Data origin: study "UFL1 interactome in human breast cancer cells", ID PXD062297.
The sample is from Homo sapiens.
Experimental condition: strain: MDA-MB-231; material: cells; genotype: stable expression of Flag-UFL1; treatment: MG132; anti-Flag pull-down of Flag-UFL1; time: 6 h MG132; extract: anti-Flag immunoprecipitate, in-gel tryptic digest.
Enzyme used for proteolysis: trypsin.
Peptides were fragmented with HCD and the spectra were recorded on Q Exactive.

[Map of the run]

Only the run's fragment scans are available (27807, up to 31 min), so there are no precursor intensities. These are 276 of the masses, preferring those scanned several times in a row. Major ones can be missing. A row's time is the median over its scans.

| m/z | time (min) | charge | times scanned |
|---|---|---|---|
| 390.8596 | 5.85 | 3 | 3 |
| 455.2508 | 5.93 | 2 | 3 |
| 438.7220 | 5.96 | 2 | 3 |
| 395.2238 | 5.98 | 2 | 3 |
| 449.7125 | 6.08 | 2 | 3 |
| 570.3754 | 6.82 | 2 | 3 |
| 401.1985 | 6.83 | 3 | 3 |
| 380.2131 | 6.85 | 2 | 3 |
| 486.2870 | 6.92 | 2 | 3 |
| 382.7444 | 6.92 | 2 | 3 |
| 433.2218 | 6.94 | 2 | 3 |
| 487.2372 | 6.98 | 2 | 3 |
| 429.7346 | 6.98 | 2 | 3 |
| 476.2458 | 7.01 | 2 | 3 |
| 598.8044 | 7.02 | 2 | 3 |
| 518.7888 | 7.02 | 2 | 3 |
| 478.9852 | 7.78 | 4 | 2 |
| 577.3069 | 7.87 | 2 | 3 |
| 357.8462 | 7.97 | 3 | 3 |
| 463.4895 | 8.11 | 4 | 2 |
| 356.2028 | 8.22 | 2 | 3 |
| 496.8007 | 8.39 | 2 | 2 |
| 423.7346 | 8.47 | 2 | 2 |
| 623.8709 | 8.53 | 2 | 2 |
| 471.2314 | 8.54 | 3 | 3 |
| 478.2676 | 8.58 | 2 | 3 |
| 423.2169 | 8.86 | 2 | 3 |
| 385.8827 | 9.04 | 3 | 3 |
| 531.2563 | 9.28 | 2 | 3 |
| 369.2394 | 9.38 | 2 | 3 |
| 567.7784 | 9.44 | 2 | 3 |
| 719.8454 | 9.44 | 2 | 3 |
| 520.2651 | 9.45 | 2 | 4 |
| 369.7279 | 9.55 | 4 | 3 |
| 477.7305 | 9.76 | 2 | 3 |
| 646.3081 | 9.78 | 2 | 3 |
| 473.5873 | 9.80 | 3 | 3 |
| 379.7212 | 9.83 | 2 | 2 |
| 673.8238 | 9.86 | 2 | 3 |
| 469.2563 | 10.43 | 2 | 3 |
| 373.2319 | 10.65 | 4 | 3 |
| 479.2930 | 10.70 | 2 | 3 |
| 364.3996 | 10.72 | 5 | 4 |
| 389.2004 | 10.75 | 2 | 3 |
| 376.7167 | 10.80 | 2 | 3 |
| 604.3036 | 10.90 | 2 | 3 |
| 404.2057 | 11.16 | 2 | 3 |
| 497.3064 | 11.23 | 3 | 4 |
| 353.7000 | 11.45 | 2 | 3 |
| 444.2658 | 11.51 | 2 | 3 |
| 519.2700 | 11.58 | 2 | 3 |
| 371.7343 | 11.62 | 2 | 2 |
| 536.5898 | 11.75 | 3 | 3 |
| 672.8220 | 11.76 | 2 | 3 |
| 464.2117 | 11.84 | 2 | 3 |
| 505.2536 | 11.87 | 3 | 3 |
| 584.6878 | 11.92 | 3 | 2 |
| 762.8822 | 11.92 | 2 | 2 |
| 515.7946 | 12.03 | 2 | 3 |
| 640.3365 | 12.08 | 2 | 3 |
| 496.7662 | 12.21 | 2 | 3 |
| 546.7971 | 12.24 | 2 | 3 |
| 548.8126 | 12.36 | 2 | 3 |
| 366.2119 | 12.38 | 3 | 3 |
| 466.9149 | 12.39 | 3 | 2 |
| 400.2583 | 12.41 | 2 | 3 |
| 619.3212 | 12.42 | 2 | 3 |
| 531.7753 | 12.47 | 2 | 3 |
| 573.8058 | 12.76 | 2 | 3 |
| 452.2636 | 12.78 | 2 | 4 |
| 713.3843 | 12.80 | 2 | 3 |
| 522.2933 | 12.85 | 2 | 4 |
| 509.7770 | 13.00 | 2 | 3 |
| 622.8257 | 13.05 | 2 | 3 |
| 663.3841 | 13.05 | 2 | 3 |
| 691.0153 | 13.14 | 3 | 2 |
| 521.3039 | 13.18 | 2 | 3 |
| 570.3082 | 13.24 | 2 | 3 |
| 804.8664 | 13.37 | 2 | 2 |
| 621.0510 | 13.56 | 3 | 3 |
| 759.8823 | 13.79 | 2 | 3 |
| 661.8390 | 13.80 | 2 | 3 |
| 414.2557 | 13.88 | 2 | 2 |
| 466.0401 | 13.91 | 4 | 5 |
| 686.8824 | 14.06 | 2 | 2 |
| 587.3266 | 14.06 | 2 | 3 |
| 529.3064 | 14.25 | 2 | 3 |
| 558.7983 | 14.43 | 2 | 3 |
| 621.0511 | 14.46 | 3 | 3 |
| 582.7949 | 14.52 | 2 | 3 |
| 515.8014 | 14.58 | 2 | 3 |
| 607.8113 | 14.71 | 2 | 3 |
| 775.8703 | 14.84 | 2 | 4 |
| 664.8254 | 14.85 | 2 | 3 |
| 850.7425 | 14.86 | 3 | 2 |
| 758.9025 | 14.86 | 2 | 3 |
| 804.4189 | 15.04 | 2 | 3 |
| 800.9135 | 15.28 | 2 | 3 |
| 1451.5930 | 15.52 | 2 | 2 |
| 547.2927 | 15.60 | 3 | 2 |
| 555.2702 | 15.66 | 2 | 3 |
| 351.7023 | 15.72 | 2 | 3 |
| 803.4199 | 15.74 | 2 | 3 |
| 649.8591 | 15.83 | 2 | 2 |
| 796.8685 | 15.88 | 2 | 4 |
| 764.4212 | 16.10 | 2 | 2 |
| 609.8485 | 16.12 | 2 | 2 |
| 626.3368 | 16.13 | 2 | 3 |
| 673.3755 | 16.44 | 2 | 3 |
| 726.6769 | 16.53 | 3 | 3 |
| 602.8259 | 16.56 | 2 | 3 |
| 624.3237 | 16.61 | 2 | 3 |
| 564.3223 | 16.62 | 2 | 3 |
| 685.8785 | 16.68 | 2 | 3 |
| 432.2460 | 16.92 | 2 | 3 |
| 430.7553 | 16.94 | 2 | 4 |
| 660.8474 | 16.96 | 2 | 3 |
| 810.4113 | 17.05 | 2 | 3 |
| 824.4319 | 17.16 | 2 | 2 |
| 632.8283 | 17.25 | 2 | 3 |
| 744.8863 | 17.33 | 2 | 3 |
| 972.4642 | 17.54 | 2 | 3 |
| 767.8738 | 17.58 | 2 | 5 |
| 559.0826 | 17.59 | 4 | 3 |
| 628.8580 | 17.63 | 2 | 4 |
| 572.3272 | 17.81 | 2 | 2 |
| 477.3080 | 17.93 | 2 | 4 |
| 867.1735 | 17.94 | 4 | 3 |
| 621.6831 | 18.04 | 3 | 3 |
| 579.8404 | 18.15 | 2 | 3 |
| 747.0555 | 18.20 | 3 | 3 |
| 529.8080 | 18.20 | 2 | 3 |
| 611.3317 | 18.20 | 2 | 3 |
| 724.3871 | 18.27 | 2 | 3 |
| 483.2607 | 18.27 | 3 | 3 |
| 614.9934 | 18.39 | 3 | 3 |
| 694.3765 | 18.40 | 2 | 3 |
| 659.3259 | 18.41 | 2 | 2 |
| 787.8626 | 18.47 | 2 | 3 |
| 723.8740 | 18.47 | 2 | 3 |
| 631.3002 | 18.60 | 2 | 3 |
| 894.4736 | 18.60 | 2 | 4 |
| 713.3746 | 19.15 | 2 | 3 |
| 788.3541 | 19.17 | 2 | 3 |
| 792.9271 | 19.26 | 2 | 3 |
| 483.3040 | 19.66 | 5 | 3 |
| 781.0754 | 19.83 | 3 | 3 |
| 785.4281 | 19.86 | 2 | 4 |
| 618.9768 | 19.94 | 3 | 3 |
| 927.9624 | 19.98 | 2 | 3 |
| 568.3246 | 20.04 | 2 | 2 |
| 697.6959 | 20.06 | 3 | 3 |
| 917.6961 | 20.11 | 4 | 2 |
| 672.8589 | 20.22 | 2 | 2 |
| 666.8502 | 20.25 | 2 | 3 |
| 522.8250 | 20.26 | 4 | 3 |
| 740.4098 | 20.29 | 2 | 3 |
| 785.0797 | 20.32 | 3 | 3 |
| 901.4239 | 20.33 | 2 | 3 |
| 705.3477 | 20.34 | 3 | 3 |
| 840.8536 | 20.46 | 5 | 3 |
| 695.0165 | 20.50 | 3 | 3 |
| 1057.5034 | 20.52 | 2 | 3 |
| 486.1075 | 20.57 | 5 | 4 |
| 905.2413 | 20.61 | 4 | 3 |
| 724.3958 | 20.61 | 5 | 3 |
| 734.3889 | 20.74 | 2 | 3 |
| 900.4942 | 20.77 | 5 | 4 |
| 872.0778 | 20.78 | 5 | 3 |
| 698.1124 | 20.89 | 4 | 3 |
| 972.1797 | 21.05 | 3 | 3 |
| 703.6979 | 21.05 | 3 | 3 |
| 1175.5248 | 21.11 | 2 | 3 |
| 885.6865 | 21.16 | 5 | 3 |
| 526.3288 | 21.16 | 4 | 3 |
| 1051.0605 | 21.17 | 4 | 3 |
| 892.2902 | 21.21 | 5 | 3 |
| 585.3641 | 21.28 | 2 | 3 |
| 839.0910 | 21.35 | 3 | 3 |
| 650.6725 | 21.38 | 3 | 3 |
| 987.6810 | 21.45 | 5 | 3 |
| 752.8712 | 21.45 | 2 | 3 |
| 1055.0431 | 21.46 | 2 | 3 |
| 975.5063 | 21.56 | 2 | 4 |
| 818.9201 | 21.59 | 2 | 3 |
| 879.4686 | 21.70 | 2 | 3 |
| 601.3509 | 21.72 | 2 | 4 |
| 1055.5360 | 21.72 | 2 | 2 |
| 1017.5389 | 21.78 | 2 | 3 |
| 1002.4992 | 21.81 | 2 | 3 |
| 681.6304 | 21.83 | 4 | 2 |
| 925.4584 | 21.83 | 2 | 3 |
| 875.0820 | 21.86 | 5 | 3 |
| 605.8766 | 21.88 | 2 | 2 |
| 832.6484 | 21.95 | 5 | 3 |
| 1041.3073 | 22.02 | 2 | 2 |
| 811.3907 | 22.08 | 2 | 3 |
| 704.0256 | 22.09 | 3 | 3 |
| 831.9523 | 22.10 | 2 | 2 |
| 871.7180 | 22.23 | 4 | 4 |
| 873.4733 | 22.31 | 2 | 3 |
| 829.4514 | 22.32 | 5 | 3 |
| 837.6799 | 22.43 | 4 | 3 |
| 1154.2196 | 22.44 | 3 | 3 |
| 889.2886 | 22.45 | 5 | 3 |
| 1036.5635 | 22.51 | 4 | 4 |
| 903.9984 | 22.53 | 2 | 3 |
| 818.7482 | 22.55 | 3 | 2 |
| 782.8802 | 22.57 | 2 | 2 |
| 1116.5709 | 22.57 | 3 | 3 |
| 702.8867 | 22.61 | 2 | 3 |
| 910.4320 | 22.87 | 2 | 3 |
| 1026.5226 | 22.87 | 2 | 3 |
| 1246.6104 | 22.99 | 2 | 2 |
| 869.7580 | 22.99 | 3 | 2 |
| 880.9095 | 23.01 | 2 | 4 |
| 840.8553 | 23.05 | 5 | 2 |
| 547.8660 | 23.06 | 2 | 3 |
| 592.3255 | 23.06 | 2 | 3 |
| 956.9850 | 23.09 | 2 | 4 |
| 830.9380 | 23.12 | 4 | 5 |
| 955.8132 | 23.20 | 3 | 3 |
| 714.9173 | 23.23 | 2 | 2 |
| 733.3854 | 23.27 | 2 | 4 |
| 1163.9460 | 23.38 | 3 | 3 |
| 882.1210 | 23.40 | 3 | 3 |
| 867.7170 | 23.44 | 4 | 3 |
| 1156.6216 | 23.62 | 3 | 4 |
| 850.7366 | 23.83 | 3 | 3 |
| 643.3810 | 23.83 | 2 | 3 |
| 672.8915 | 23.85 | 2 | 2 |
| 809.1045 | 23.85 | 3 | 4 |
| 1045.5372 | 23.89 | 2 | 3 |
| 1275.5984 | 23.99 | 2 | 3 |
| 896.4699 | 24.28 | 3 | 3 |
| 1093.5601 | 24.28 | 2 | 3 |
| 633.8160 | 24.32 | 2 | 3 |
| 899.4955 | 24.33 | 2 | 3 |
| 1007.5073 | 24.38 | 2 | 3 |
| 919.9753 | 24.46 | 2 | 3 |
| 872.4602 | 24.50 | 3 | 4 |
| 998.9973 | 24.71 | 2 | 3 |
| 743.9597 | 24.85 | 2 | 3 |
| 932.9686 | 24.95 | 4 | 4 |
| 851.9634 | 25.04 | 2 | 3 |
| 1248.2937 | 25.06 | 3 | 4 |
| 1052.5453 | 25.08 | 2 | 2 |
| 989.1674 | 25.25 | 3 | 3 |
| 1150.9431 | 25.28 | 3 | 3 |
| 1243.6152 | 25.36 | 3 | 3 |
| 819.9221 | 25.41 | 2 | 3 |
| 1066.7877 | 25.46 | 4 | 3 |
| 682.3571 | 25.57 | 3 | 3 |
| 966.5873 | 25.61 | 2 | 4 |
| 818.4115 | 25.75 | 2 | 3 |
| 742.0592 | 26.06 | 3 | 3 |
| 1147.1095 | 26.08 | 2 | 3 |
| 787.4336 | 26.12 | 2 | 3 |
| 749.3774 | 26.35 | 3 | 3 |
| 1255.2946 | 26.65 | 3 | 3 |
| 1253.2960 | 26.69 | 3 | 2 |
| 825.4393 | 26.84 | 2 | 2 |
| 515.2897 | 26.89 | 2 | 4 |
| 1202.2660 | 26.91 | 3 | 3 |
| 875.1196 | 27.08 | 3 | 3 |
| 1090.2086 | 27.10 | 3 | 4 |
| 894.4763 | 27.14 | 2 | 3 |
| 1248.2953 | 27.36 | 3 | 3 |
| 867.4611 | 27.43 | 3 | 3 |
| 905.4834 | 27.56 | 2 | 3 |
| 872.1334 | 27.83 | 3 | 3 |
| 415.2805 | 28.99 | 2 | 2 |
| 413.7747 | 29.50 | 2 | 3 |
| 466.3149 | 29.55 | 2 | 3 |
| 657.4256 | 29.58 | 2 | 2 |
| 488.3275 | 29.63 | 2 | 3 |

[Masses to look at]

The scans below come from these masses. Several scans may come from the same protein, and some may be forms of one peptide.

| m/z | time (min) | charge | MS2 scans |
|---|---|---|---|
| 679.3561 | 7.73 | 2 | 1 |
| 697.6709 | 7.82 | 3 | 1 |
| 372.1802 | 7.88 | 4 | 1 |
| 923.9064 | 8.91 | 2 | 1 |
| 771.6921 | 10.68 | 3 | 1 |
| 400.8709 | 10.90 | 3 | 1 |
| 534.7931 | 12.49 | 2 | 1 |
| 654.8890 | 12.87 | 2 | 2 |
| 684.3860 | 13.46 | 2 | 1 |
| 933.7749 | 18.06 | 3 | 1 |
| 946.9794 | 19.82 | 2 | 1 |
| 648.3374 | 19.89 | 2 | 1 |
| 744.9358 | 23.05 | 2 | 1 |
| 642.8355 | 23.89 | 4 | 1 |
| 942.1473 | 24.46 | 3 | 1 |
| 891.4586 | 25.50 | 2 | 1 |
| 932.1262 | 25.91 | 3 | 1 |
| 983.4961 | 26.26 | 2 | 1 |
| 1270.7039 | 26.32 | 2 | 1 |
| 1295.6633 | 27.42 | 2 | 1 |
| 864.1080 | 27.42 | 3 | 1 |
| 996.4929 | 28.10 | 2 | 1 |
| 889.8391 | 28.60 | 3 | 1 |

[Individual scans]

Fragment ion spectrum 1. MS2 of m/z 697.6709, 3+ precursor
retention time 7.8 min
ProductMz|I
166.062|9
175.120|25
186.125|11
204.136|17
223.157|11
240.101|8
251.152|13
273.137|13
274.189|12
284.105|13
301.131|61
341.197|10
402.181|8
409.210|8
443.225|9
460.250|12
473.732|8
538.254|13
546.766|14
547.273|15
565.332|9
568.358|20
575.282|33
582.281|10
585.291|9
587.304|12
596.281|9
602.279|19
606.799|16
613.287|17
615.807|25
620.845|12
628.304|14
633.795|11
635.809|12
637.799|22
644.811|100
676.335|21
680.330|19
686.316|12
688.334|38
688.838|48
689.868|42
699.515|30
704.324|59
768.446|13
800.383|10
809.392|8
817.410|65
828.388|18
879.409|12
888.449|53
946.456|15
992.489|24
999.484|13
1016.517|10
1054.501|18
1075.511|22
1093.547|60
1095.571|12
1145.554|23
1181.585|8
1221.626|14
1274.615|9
Ranked matches:
  KKEENSTEEQALEDQNAK	0.99
Protein: Something about silencing protein 10 (UTP3, Q9NQZ2)
Peak labels: 817.41 -> b7, 704.32 -> y6, 888.45 -> y8, 688.84 -> y12++ M+1, 688.33 -> y12++, 575.28 -> y5, 1145.55 -> y10, 637.80 -> b11++, 1075.51 -> b9, 602.28 -> b10++, 946.46 -> b8, 538.25 -> b9++, 999.48 -> y9-NH3, 460.25 -> y4, 686.32 -> y6-H2O, 800.38 -> b7-NH3, 1016.52 -> y9, 1274.62 -> b11, 443.23 -> y4-NH3, 473.73 -> b8++, 409.21 -> b7++

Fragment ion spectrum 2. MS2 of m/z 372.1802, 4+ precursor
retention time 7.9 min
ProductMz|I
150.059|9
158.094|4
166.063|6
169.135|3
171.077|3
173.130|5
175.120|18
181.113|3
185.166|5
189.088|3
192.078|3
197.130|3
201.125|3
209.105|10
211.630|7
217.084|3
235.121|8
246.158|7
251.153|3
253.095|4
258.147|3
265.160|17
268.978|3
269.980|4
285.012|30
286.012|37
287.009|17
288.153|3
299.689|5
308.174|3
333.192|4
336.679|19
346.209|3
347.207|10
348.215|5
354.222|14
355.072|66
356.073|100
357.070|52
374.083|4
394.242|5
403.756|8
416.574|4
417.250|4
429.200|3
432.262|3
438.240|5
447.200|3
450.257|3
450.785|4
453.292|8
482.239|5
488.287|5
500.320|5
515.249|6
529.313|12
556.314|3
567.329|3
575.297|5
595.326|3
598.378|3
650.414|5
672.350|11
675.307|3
Ranked matches:
  NTHC[+71.0371]SSLPHYQK	0.35
  another sequence or form	0.65
Protein: Matrin-3 (MATR3, P43243), if the peptide is right
Peak labels: 336.68 -> y5++, 672.35 -> y5, 438.24 -> y3, 575.30 -> y4, 258.15 -> y2-NH3, 288.15 -> y4++, 447.20 -> b11+++

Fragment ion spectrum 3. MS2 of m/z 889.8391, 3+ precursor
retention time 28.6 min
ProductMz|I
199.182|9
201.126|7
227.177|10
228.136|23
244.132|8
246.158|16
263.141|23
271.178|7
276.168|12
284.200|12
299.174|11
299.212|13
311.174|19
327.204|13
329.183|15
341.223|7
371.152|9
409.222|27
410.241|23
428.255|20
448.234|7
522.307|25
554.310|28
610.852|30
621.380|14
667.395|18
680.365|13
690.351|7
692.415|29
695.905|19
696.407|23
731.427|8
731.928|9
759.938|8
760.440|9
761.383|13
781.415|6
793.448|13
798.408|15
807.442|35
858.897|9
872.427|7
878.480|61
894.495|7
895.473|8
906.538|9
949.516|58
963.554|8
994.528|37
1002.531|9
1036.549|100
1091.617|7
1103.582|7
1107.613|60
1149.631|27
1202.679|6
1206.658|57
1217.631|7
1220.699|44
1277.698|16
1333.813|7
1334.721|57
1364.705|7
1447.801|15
Ranked matches:
  VGAVTPASDPVLIIGAGLSAADAVLYAR	0.90
Protein: Oxidative stress-induced growth inhibitor 1 (OSGIN1, Q9UJX0)
Peak labels: 1036.55 -> y10, 878.48 -> y8, 1107.61 -> b12, 949.52 -> y9, 1206.66 -> y12, 1334.72 -> y14, 1220.70 -> b13, 994.53 -> b11, 807.44 -> y7, 692.42 -> y6, 1149.63 -> y11, 409.22 -> y3, 522.31 -> y4, 410.24 -> b5-H2O, 228.14 -> b3, 428.26 -> b5, 246.16 -> y2, 1277.70 -> y13, 1447.80 -> y15, 798.41 -> b9, 329.18 -> int(GAVT), 621.38 -> y5, 299.21 -> a4, 327.20 -> b4, 284.20 -> int(IIG), 299.17 -> int(IGAG), 227.18 -> int(LI), 199.18 -> int(LI-CO), 201.13 -> int(VT), 1202.68 -> b13-H2O

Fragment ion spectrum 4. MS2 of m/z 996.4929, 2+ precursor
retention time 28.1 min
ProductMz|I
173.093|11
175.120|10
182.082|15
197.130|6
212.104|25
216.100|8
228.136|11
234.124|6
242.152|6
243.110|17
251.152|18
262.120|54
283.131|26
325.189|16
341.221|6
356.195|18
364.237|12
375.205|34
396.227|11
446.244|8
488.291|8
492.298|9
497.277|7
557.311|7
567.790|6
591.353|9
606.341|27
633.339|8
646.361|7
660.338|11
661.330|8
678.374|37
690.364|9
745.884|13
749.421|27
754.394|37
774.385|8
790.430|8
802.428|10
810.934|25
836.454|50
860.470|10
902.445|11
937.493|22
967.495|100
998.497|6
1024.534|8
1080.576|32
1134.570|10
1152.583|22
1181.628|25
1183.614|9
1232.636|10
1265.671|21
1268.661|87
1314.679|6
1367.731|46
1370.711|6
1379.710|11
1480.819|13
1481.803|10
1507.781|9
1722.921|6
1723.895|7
Ranked matches:
  FNIIASLYDYNPNLATY	0.85
  another sequence or form	0.15
Protein: Eukaryotic translation initiation factor 3 subunit C (EIF3C, Q99613) (or a close relative)
Peak labels: 262.12 -> b2, 375.21 -> b3, 283.13 -> y2, 182.08 -> y1, 660.34 -> y6-H2O, 488.29 -> b4, 774.39 -> y7-H2O, 661.33 -> y6-NH3, 646.36 -> b6, 234.12 -> a2

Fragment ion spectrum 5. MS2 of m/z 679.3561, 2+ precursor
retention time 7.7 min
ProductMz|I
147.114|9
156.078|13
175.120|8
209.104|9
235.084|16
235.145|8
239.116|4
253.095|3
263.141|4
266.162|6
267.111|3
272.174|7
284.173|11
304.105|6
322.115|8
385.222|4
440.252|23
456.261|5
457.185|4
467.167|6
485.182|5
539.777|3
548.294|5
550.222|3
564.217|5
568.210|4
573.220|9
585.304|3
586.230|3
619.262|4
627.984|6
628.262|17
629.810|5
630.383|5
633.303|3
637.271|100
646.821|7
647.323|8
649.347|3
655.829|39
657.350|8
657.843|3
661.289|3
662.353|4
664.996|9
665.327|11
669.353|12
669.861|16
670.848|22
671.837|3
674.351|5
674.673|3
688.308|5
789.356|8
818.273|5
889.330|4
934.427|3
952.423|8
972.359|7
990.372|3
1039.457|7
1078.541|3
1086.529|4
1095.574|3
Ranked matches:
  VYTDVNTHRPR	0.99
Protein: Casein kinase II subunit alpha (CSNK2A1, P68400) (or a close relative)
Peak labels: 440.25 -> y7++, 670.85 -> p-NH3++, 235.15 -> a2, 175.12 -> y1, 272.17 -> y2, 548.29 -> y9++, 263.14 -> b2, 1086.53 -> b9, 1095.57 -> y9, 1078.54 -> y9-NH3, 539.78 -> y9-NH3++

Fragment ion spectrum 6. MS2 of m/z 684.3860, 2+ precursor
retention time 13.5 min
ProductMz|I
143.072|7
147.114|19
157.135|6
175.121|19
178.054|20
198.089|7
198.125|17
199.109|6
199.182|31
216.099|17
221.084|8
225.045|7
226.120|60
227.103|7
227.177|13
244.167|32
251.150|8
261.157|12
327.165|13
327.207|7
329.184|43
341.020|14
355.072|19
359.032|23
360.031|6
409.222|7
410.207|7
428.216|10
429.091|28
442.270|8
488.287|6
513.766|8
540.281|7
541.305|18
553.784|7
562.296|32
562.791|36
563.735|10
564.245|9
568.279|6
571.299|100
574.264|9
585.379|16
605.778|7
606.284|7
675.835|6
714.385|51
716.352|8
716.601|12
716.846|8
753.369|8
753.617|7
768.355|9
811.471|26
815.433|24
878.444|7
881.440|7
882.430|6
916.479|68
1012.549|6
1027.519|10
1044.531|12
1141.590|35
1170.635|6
Ranked matches:
  LLPQTTPENINK	0.99
Protein: [F-actin]-monooxygenase MICAL2 (MICAL2, O94851)
Peak labels: 571.30 -> y10++, 916.48 -> y8, 226.12 -> int(PQ), 714.39 -> y6, 562.79 -> y10-NH3++, 1141.59 -> y10, 562.30 -> y10-H2O++, 199.18 -> a2, 815.43 -> y7, 147.11 -> y1, 198.13 -> int(PQ-CO), 227.18 -> b2, 1044.53 -> y9, 261.16 -> y2, 428.22 -> int(PQTT), 1027.52 -> y9-NH3, 513.77 -> y9-H2O++, 227.10 -> int(PE), 199.11 -> int(TP), 488.29 -> y4, 568.28 -> int(PENIN)

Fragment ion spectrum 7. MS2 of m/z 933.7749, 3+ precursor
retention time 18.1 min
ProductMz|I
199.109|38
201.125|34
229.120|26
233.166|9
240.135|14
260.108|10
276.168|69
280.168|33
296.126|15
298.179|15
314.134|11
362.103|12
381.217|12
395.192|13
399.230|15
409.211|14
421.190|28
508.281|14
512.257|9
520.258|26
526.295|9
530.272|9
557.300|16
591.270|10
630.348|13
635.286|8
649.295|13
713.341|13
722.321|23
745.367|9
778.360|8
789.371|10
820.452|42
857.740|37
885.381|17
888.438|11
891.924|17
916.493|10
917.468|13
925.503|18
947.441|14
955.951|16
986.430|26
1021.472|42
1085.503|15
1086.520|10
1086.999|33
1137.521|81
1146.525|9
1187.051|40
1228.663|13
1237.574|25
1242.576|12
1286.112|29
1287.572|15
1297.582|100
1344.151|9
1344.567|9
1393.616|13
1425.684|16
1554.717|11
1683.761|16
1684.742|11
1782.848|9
Ranked matches:
  IDPTVTMMQVEEKPDVTYSDVGGC[+57.0215]K	0.99
Protein: 26S proteasome regulatory subunit 7 (PSMC2, P35998)
Peak labels: 1297.58 -> y12, 1137.52 -> y20++, 1021.47 -> y18++, 1187.05 -> y21++, 199.11 -> int(PT), 857.74 -> y23+++, 201.13 -> a2, 1087.00 -> y19++, 1286.11 -> y23++, 421.19 -> y4, 986.43 -> y9, 229.12 -> b2, 520.26 -> y5, 1237.57 -> y22++, 722.32 -> y7, 891.92 -> y16++, 885.38 -> y8, 1425.68 -> y13, 1683.76 -> y15, 955.95 -> y17++, 298.18 -> a3, 399.23 -> int(PTVT), 296.13 -> int(DPT-H2O), 1085.50 -> y10, 508.28 -> b5-H2O, 409.21 -> b4-H2O, 947.44 -> y17-NH3++, 649.30 -> y12++, 713.34 -> y13++, 1554.72 -> y14, 314.13 -> int(DPT), 260.11 -> int(MQ), 1782.85 -> y16, 530.27 -> int(PTVTM), 526.30 -> b5, 635.29 -> y6

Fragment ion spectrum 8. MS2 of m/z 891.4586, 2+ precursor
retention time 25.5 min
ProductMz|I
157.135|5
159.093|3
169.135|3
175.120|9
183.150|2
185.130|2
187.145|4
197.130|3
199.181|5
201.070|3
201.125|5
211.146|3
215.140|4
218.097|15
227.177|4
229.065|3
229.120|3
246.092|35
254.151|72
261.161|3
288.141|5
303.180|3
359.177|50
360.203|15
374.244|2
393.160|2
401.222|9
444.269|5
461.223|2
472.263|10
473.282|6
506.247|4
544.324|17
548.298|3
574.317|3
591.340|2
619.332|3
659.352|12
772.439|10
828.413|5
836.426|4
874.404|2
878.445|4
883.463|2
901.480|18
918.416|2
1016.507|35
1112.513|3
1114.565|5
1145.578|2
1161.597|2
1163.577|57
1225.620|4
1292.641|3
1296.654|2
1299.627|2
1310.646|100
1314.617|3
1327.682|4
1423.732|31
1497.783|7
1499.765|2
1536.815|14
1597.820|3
Ranked matches:
  AC[+71.0371]LIFFDEIDAIGGAR	0.75
  another sequence or form	0.25
Protein: 26S proteasome regulatory subunit 7 (PSMC2, P35998), if the peptide is right
Peak labels: 1310.65 -> y12, 1163.58 -> y11, 359.18 -> b3, 1016.51 -> y10, 246.09 -> b2, 1423.73 -> y13, 901.48 -> y9, 544.32 -> y6, 360.20 -> y4, 218.10 -> a2, 1536.82 -> y14, 659.35 -> y7, 772.44 -> y8, 472.26 -> b4, 175.12 -> y1, 401.22 -> int(C[+71.0371]LI), 473.28 -> y5, 201.13 -> int(ID-CO), 199.18 -> int(LI-CO), 288.14 -> int(C[+71.0371]L), 444.27 -> a4, 157.14 -> int(AI-CO), 227.18 -> int(LI), 229.12 -> int(ID), 619.33 -> b5, 261.16 -> int(IF), 1292.64 -> y12-H2O, 548.30 -> int(C[+71.0371]LIF), 303.18 -> y3, 591.34 -> a5, 883.46 -> y9-H2O, 185.13 -> int(AI), 374.24 -> int(LIF)

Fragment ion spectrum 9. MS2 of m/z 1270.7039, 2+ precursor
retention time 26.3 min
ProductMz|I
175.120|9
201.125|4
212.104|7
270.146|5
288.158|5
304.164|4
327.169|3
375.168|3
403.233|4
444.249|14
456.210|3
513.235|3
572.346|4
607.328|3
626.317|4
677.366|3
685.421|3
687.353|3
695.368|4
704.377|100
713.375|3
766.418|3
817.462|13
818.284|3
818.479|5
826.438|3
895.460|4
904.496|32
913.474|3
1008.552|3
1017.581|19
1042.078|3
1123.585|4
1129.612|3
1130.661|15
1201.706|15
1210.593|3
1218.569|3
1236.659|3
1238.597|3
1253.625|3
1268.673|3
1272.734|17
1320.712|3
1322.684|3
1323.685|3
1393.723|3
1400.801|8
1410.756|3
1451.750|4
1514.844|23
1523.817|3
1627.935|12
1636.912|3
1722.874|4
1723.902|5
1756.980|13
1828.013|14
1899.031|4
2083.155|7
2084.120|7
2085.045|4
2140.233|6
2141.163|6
Ranked matches:
  SLSLGPSAAEINQAALLSIPGFVER	0.99
Protein: Short transient receptor potential channel 4-associated protein (TRPC4AP, Q8TEL6)
Peak labels: 704.38 -> y6, 904.50 -> y8, 1514.84 -> y14, 1017.58 -> y9, 1272.73 -> y12, 1201.71 -> y11, 1130.66 -> y10, 1828.01 -> y17, 817.46 -> y7, 1756.98 -> y16, 1627.94 -> y15, 175.12 -> y1, 1400.80 -> y13, 2083.16 -> y20, 270.15 -> b3-H2O, 288.16 -> b3, 201.13 -> b2, 695.37 -> b8-H2O, 1899.03 -> y18, 304.16 -> y2, 403.23 -> y3, 895.46 -> b10-H2O, 1123.59 -> b12-NH3, 913.47 -> b10, 1323.69 -> b14-NH3 M+1, 607.33 -> y5, 1008.55 -> b11-H2O, 1523.82 -> b16, 766.42 -> b9-H2O, 1393.72 -> b15-NH3, 327.17 -> int(PSAA), 1322.68 -> b14-NH3, 687.35 -> y6-NH3, 456.21 -> int(PSAAE), 1636.91 -> b17, 1268.67 -> b13, 1042.08 -> y20++

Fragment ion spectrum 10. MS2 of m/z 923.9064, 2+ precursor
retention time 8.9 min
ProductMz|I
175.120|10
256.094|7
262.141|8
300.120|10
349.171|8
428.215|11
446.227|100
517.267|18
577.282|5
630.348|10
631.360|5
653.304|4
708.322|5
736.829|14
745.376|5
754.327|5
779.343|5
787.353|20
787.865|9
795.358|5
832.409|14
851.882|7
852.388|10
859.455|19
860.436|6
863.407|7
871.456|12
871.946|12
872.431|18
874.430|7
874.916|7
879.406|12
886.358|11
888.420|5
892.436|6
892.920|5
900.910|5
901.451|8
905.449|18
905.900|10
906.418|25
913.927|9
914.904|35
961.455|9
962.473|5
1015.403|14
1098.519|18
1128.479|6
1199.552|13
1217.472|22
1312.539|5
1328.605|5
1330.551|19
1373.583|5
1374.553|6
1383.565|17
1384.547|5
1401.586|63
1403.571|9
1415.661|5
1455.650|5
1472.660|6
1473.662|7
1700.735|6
Ranked matches:
  GSETGSETHESDLAPSDK	0.99
Protein: Protein PRRC2A (PRRC2A, P48634)
Peak labels: 446.23 -> y4, 1401.59 -> b14, 914.90 -> p-H2O++, 1217.47 -> b12, 787.35 -> y15++, 1330.55 -> b13, 517.27 -> y5, 1098.52 -> y10, 1383.57 -> b14-H2O, 736.83 -> y14++, 1015.40 -> b10, 832.41 -> y8, 1199.55 -> y11, 428.22 -> y4-H2O, 886.36 -> b9, 630.35 -> y6, 300.12 -> int(PSD), 852.39 -> y16++ M+1, 961.46 -> y9, 349.17 -> y3, 262.14 -> y2, 851.88 -> y16++, 1473.66 -> y14 M+1, 256.09 -> b3-H2O, 1472.66 -> y14, 1373.58 -> a14, 745.38 -> y7, 1328.61 -> y12, 1455.65 -> y14-NH3, 708.32 -> y13++, 1312.54 -> b13-H2O

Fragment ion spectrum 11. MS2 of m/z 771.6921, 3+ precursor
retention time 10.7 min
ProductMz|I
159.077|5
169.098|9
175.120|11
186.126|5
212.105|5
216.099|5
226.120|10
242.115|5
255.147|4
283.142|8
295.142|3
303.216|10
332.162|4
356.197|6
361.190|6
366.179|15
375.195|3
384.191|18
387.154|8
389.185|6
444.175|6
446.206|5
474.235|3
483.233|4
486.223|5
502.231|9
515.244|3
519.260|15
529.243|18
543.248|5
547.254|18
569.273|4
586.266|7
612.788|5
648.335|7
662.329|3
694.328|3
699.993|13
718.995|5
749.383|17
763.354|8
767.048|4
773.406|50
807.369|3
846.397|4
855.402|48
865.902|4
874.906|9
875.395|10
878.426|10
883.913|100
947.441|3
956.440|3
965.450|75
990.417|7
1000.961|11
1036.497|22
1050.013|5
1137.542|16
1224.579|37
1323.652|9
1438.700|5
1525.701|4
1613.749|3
Ranked matches:
  TGGPAYGPSSDVSTASETESEKR	0.99
Protein: RNA-binding protein FXR2 (FXR2, P51116)
Peak labels: 883.91 -> y17++, 965.45 -> y8, 855.40 -> y16++, 1224.58 -> y11, 1036.50 -> y9, 547.25 -> b6, 384.19 -> b5, 529.24 -> b6-H2O, 749.38 -> y6, 1137.54 -> y10, 519.26 -> a6, 366.18 -> b5-H2O, 699.99 -> y20+++, 1000.96 -> y19++, 175.12 -> y1, 226.12 -> int(GPA), 303.22 -> y2, 878.43 -> y7, 875.40 -> b10, 1323.65 -> y12, 874.91 -> y17-H2O++, 169.10 -> int(PA), 283.14 -> int(GGPA), 763.35 -> y14++, 387.15 -> int(PSSD), 586.27 -> b7-H2O, 648.34 -> y5, 990.42 -> b11, 356.20 -> a5, 389.19 -> int(GPAY), 216.10 -> b3, 212.11 -> int(GGP), 242.12 -> int(GPS), 612.79 -> y11++, 486.22 -> int(PSSDV), 159.08 -> b2, 846.40 -> y16-H2O++, 483.23 -> y8++, 1525.70 -> y14, 332.16 -> int(PAY), 569.27 -> y10++, 947.44 -> y8-H2O, 662.33 -> y12++, 956.44 -> y18-H2O++, 295.14 -> b4-H2O, 375.20 -> y6++

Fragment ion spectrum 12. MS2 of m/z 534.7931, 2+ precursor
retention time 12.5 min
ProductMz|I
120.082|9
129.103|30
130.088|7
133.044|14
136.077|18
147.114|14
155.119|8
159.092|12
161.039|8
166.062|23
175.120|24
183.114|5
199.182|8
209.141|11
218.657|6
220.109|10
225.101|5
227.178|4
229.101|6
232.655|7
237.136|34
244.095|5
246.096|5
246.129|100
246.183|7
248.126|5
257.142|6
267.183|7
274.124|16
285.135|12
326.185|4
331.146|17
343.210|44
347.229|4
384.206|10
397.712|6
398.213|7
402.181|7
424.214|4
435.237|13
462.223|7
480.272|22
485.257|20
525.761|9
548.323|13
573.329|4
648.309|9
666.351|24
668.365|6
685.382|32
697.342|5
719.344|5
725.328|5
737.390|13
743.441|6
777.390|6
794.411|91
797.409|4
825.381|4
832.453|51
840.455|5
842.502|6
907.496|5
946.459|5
Ranked matches:
  VHFHLPYR	0.99
Protein: Zinc finger CCCH-type antiviral protein 1 (ZC3HAV1, Q7Z2W4) (or a close relative)
Peak labels: 832.45 -> y6, 237.14 -> b2, 685.38 -> y5, 175.12 -> y1, 485.26 -> y7++, 136.08 -> immonium Y, 548.32 -> y4, 435.24 -> y3, 209.14 -> a2, 384.21 -> b3, 120.08 -> immonium F

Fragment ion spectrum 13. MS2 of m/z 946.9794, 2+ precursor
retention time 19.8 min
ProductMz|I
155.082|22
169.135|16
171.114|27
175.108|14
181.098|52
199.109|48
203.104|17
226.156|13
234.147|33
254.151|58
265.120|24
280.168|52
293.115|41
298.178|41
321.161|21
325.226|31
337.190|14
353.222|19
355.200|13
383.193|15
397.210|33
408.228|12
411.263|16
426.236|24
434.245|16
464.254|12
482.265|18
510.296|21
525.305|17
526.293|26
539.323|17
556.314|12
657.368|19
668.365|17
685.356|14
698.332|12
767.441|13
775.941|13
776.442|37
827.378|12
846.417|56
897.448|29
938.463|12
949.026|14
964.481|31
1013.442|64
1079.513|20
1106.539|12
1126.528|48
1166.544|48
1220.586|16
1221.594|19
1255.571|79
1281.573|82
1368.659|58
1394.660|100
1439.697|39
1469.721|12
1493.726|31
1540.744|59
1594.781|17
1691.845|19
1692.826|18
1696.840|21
Ranked matches:
  VPGVTAIELGEETC[+71.0371]TFR	0.70
  another sequence or form	0.30
Protein: RNA-binding protein FXR2 (FXR2, P51116), if the peptide is right
Peak labels: 1255.57 -> y10, 1013.44 -> y8, 1540.74 -> y13, 254.15 -> b3, 1368.66 -> y11, 1126.53 -> y9, 1439.70 -> y12, 325.23 -> a4, 897.45 -> y16++, 426.24 -> int(PGVTA), 1696.84 -> y15, 353.22 -> b4, 539.32 -> int(PGVTAI), 525.31 -> b6, 169.14 -> a2, 767.44 -> b8, 226.16 -> a3, 355.20 -> int(PGVT), 827.38 -> y6, 698.33 -> y5, 938.46 -> p-NH3++

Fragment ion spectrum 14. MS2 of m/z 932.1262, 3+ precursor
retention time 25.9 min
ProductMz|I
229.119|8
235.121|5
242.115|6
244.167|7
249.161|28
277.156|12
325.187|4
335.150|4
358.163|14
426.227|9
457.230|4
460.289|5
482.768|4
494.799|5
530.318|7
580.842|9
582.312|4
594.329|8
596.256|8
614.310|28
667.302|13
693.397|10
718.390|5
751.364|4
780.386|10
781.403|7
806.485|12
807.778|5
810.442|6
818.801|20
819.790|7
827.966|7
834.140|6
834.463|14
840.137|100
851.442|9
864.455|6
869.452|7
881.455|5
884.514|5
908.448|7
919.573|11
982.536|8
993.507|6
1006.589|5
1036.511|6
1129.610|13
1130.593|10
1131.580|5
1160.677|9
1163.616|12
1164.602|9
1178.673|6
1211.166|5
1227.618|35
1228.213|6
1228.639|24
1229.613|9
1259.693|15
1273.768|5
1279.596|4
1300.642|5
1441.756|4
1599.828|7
Ranked matches:
  LDEVPNLSSLVSNFDQQQLANFC[+57.0215]R	0.90
Protein: Short transient receptor potential channel 4-associated protein (TRPC4AP, Q8TEL6)
Peak labels: 358.16 -> b3, 667.30 -> y5, 780.39 -> y6, 229.12 -> b2, 596.26 -> y4, 908.45 -> y7, 781.40 -> b7, 1036.51 -> y8, 457.23 -> b4, 335.15 -> y2, 1279.60 -> y10

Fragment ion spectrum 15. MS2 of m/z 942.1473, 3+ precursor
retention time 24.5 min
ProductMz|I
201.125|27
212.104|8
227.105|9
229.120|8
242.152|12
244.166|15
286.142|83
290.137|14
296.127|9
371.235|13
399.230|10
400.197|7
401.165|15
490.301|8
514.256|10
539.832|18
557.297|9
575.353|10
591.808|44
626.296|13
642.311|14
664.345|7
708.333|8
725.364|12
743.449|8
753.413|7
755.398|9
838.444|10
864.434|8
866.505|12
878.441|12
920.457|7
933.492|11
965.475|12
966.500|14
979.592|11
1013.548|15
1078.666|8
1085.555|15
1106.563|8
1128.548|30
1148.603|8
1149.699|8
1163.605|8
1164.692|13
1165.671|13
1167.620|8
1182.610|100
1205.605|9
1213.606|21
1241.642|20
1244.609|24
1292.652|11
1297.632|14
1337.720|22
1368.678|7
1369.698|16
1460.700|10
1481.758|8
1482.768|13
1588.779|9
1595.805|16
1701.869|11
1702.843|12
Ranked matches:
  GIDIPEVNWVLQYDPPSNASAFVHR	0.90
Protein: ATP-dependent RNA helicase DDX55 (DDX55, Q8NHQ9)
Peak labels: 1182.61 -> y11, 286.14 -> b3, 591.81 -> y11++, 1213.61 -> y21++, 1085.56 -> y10, 1297.63 -> y12, 626.30 -> int(PEVNW), 725.36 -> int(PEVNWV), 399.23 -> b4, 838.44 -> b8, 1460.70 -> y13, 1106.56 -> b10-NH3

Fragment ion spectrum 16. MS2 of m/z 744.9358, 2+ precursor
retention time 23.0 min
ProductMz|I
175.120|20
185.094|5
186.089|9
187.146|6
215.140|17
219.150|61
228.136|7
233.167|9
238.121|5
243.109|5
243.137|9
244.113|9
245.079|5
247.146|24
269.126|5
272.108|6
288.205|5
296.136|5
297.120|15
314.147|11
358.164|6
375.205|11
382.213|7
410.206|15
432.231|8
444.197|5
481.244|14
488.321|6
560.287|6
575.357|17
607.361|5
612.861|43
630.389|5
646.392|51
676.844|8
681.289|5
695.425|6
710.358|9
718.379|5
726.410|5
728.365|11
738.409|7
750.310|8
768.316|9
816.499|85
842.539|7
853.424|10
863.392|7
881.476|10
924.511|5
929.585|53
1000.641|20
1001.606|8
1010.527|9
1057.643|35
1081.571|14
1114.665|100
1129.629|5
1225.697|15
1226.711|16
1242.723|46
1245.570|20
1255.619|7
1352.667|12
Ranked matches:
  FVQGGALAVASSLLR	0.99
Protein: Oxidative stress-induced growth inhibitor 1 (OSGIN1, Q9UJX0)
Peak labels: 1114.67 -> y12, 816.50 -> y8, 219.15 -> a2, 929.59 -> y9, 646.39 -> y6, 1242.72 -> y13, 612.86 -> y13-H2O++, 1057.64 -> y11, 247.15 -> b2, 175.12 -> y1, 575.36 -> y5, 1226.71 -> y13-NH3 M+1, 1225.70 -> y13-NH3, 314.15 -> int(QGGA), 375.21 -> b3, 186.09 -> int(QG), 432.23 -> b4, 228.14 -> int(VQ), 488.32 -> y4, 560.29 -> b6, 243.11 -> int(QGG), 288.21 -> y2

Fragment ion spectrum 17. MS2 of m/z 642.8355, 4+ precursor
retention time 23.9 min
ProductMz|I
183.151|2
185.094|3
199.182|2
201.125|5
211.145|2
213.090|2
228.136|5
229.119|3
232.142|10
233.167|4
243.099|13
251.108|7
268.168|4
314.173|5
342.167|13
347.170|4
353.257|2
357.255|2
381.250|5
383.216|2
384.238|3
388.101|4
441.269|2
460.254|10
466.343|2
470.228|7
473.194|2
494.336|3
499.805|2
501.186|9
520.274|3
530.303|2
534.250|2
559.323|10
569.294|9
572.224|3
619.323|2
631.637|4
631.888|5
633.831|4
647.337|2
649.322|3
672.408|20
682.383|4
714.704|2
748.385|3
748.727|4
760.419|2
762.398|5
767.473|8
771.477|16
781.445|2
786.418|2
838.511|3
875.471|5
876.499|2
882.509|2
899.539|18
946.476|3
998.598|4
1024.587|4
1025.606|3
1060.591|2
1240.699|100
Ranked matches:
  DPLTSLSHTELEAAEVILEHAHR	0.90
Protein: F-BAR and double SH3 domains protein 1 (FCHSD1, Q86WN1)
Peak labels: 762.40 -> y6, 875.47 -> y7, 185.09 -> a2, 649.32 -> y5, 520.27 -> y4, 748.39 -> y20+++, 213.09 -> b2, 714.70 -> y19+++, 383.22 -> y3

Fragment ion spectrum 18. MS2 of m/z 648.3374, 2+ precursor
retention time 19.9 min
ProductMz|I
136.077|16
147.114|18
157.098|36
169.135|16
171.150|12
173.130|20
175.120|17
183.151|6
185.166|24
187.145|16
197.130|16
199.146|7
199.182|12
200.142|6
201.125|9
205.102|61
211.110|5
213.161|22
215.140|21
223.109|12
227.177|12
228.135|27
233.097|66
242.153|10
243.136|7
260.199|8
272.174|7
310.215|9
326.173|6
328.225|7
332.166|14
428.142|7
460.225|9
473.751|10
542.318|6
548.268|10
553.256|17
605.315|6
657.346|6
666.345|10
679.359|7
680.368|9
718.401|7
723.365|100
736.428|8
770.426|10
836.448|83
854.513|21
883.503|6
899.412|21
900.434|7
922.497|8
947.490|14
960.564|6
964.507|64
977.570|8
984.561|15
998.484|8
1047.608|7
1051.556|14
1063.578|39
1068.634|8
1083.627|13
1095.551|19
Ranked matches:
  TMVQLGIC[+57.0215]AFR	0.99
Protein: Eukaryotic translation initiation factor 3 subunit C (EIF3C, Q99613) (or a close relative)
Peak labels: 723.37 -> y6, 836.45 -> y7, 233.10 -> b2, 964.51 -> y8, 205.10 -> a2, 1063.58 -> y9, 228.14 -> int(VQ), 553.26 -> y4, 175.12 -> y1, 947.49 -> y8-NH3, 332.17 -> b3, 666.35 -> y5, 242.15 -> int(QL), 460.23 -> b4, 200.14 -> int(VQ-CO)

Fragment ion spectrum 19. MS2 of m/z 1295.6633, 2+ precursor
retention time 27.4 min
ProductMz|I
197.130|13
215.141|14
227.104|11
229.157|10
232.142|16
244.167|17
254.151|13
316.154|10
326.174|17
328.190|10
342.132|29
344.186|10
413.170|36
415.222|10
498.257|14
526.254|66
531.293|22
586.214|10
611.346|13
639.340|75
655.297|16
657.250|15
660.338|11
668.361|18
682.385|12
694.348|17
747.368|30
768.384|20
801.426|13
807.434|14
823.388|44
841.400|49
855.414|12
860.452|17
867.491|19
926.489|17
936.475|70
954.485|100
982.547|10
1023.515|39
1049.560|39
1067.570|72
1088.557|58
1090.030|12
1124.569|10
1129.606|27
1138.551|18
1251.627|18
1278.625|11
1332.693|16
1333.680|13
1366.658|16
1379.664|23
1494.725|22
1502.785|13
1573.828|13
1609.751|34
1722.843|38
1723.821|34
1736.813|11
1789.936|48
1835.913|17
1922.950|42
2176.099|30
Ranked matches:
  LTEAPGVSILDQDLDYLSEGLEGR	0.90
Protein: Oxidative stress-induced growth inhibitor 1 (OSGIN1, Q9UJX0)
Peak labels: 1088.56 -> y20++, 1922.95 -> y17, 1023.52 -> y9, 1722.84 -> y15, 1609.75 -> y14, 747.37 -> y7, 2176.10 -> y20, 1494.73 -> y13, 531.29 -> y5, 668.36 -> b7, 1138.55 -> y10, 1251.63 -> y11, 1835.91 -> y16, 860.45 -> y8, 326.17 -> b3-H2O, 1366.66 -> y12, 232.14 -> y2, 215.14 -> b2, 254.15 -> int(PGV), 197.13 -> b2-H2O, 660.34 -> y6, 344.19 -> b3, 415.22 -> b4

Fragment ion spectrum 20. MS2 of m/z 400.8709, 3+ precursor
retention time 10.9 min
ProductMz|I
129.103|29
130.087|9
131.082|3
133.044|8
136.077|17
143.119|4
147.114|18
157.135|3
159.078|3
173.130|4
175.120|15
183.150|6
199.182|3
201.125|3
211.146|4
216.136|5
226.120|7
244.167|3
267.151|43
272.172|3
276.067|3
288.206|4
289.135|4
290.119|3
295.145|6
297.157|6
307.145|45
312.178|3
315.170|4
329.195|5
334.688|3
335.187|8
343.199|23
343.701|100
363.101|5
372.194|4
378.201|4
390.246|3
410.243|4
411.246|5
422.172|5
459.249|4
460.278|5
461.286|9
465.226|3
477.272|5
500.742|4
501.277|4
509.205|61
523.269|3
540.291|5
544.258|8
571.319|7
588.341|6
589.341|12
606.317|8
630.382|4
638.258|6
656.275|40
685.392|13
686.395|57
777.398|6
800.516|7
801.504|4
Ranked matches:
  LSAEGHFFHR	0.90
Protein: [F-actin]-monooxygenase MICAL2 (MICAL2, O94851)
Peak labels: 175.12 -> y1, 606.32 -> y4, 544.26 -> y9++, 295.15 -> y4-NH3++, 372.19 -> y5++, 173.13 -> a2, 459.25 -> y3, 500.74 -> y8++, 244.17 -> a3, 465.23 -> y7++, 312.18 -> y2, 201.13 -> b2
Further peaks fit a co-eluting peptide: IPQALEK (2+), giving 147.11 -> y1, 211.15 -> b2, 410.24 -> b4, 460.28 -> y4, 588.34 -> y5, 685.39 -> y6

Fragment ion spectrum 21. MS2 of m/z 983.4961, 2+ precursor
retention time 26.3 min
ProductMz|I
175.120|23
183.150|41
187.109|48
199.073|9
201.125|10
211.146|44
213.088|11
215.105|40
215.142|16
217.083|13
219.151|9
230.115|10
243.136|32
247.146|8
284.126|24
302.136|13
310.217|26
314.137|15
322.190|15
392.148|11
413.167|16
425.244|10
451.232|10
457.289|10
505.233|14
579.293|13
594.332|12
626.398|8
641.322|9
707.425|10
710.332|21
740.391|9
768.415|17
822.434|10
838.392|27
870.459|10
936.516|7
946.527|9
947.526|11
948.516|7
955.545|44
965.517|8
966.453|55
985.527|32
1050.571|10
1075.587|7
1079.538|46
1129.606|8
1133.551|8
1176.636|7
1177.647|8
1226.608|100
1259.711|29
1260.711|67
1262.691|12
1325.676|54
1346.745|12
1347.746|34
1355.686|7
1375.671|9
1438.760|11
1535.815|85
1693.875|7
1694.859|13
Ranked matches:
  DVSEPIVFLQQMQEFR	0.99
Protein: E3 ubiquitin-protein ligase TRIM13 (TRIM13, O60858)
Peak labels: 1226.61 -> y9, 1535.82 -> y12, 966.45 -> y7, 1325.68 -> y10, 187.11 -> a2, 1079.54 -> y8, 211.15 -> int(PI), 183.15 -> int(PI-CO), 215.11 -> b2, 838.39 -> y6, 310.22 -> int(PIV), 284.13 -> b3-H2O, 175.12 -> y1, 710.33 -> y5, 768.42 -> y12++, 413.17 -> b4-H2O, 322.19 -> y2, 314.14 -> int(SEP), 579.29 -> y4, 217.08 -> int(SE), 302.14 -> b3, 1438.76 -> y11, 451.23 -> y3, 641.32 -> b6, 199.07 -> int(SE-H2O), 740.39 -> b7, 219.15 -> int(VF-CO), 247.15 -> int(VF)

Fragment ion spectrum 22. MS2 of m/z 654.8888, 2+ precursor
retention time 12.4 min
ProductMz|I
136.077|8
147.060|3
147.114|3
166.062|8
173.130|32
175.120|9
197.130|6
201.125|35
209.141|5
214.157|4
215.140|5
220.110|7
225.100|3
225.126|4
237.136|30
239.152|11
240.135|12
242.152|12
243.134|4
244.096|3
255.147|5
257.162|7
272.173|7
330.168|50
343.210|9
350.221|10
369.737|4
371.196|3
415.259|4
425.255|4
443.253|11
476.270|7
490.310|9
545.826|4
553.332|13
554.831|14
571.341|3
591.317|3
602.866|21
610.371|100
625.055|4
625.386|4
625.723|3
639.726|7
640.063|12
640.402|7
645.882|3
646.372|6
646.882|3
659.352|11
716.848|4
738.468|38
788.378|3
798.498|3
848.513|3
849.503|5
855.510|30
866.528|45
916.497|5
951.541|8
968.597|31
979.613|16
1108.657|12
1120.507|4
Ranked matches:
  SLEIQKPAVAPR	0.99
Protein: Protein PRRC2A (PRRC2A, P48634)
Peak labels: 610.37 -> y6, 330.17 -> b3, 866.53 -> y8, 738.47 -> y7, 201.13 -> b2, 173.13 -> a2, 602.87 -> y11-NH3++, 979.61 -> y9, 554.83 -> y10++, 1108.66 -> y10, 242.15 -> int(IQ), 443.25 -> b4, 175.12 -> y1, 490.31 -> y9++, 343.21 -> y3, 257.16 -> int(QK), 272.17 -> y2, 646.37 -> p-NH3++, 849.50 -> y8-NH3, 215.14 -> int(LE-CO), 255.15 -> y2-NH3, 369.74 -> y7++, 425.26 -> y4-NH3, 545.83 -> y10-H2O++, 415.26 -> a4, 243.13 -> int(LE), 225.13 -> int(LE-H2O), 214.16 -> int(IQ-CO), 645.88 -> p-H2O++, 371.20 -> int(EIQ)

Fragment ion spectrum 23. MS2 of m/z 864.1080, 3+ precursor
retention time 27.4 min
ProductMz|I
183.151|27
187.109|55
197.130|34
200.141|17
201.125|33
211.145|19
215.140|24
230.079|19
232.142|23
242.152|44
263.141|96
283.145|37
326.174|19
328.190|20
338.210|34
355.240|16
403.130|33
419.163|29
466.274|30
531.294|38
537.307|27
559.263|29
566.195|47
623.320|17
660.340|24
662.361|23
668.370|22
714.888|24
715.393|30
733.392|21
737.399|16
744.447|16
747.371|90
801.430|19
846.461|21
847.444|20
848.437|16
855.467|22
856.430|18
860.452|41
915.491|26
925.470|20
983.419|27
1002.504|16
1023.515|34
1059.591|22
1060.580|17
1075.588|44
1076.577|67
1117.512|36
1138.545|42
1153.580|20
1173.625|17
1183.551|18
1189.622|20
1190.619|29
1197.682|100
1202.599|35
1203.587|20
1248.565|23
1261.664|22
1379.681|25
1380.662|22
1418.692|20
The same neutral mass as scan 19, in a different charge state and at about the same time. Shared peaks include scan 19's b7, y2, y5, y6, y7, y8, y9 and y10.
Ranked matches:
  LTEAPGVSILDQDLDYLSEGLEGR	0.90
Protein: Oxidative stress-induced growth inhibitor 1 (OSGIN1, Q9UJX0)
Peak labels: 747.37 -> y7, 1138.55 -> y10, 860.45 -> y8, 531.29 -> y5, 197.13 -> b2-H2O, 1023.52 -> y9, 215.14 -> b2, 660.34 -> y6, 232.14 -> y2, 668.37 -> b7, 326.17 -> b3-H2O, 1002.50 -> y18-H2O++, 737.40 -> b8-H2O

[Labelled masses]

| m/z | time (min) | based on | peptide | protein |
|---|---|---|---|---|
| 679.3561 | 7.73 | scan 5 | VYTDVNTHRPR | CSNK2A1 (or a close relative) |
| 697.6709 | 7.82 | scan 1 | KKEENSTEEQALEDQNAK | UTP3 |
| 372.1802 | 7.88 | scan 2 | NTHC[+71.0371]SSLPHYQK (only a guess) | MATR3, if the peptide is right |
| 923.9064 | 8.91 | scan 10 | GSETGSETHESDLAPSDK | PRRC2A |
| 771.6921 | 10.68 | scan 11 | TGGPAYGPSSDVSTASETESEKR | FXR2 |
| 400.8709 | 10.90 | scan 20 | LSAEGHFFHR | MICAL2 |
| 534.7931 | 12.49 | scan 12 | VHFHLPYR | ZC3HAV1 (or a close relative) |
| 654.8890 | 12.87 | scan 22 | SLEIQKPAVAPR | PRRC2A |
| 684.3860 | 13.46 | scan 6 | LLPQTTPENINK | MICAL2 |
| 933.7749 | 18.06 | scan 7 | IDPTVTMMQVEEKPDVTYSDVGGC[+57.0215]K | PSMC2 |
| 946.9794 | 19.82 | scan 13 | VPGVTAIELGEETC[+71.0371]TFR (uncertain) | FXR2, if the peptide is right |
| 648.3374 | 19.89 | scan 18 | TMVQLGIC[+57.0215]AFR | EIF3C (or a close relative) |
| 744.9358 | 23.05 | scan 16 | FVQGGALAVASSLLR | OSGIN1 |
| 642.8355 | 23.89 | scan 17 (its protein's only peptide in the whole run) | DPLTSLSHTELEAAEVILEHAHR | FCHSD1 (rests on one peptide) |
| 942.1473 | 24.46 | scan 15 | GIDIPEVNWVLQYDPPSNASAFVHR | DDX55 |
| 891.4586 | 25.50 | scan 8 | AC[+71.0371]LIFFDEIDAIGGAR (uncertain) | PSMC2, if the peptide is right |
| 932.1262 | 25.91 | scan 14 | LDEVPNLSSLVSNFDQQQLANFC[+57.0215]R | TRPC4AP |
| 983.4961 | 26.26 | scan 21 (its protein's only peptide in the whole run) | DVSEPIVFLQQMQEFR | TRIM13 (rests on one peptide) |
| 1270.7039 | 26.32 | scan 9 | SLSLGPSAAEINQAALLSIPGFVER | TRPC4AP |
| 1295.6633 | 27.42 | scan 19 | LTEAPGVSILDQDLDYLSEGLEGR | OSGIN1 |
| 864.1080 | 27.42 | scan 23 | LTEAPGVSILDQDLDYLSEGLEGR | OSGIN1 |
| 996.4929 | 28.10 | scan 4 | FNIIASLYDYNPNLATY | EIF3C (or a close relative) |
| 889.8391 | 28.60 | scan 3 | VGAVTPASDPVLIIGAGLSAADAVLYAR | OSGIN1 |

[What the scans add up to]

- Scans 3, 16, 19 and 23: 3 peptides of Oxidative stress-induced growth inhibitor 1 (OSGIN1, Q9UJX0). These scans cover residues 57-80, 278-305 and 456-470 of its 477 residues.
- Scans 4 and 18: 2 peptides of Eukaryotic translation initiation factor 3 subunit C (EIF3C, Q99613). These scans cover residues 376-392 and 612-622 of its 913 residues. Each could also come from a close relative.
- Scans 6 and 20: 2 peptides of [F-actin]-monooxygenase MICAL2 (MICAL2, O94851). These scans cover residues 447-458 and 1015-1024 of its 1957 residues.
- Scans 9 and 14: 2 peptides of Short transient receptor potential channel 4-associated protein (TRPC4AP, Q8TEL6). These scans cover residues 224-247 and 276-300 of its 797 residues.
- Scans 10 and 22: 2 peptides of Protein PRRC2A (PRRC2A, P48634). These scans cover residues 30-41 and 1105-1122 of its 2157 residues.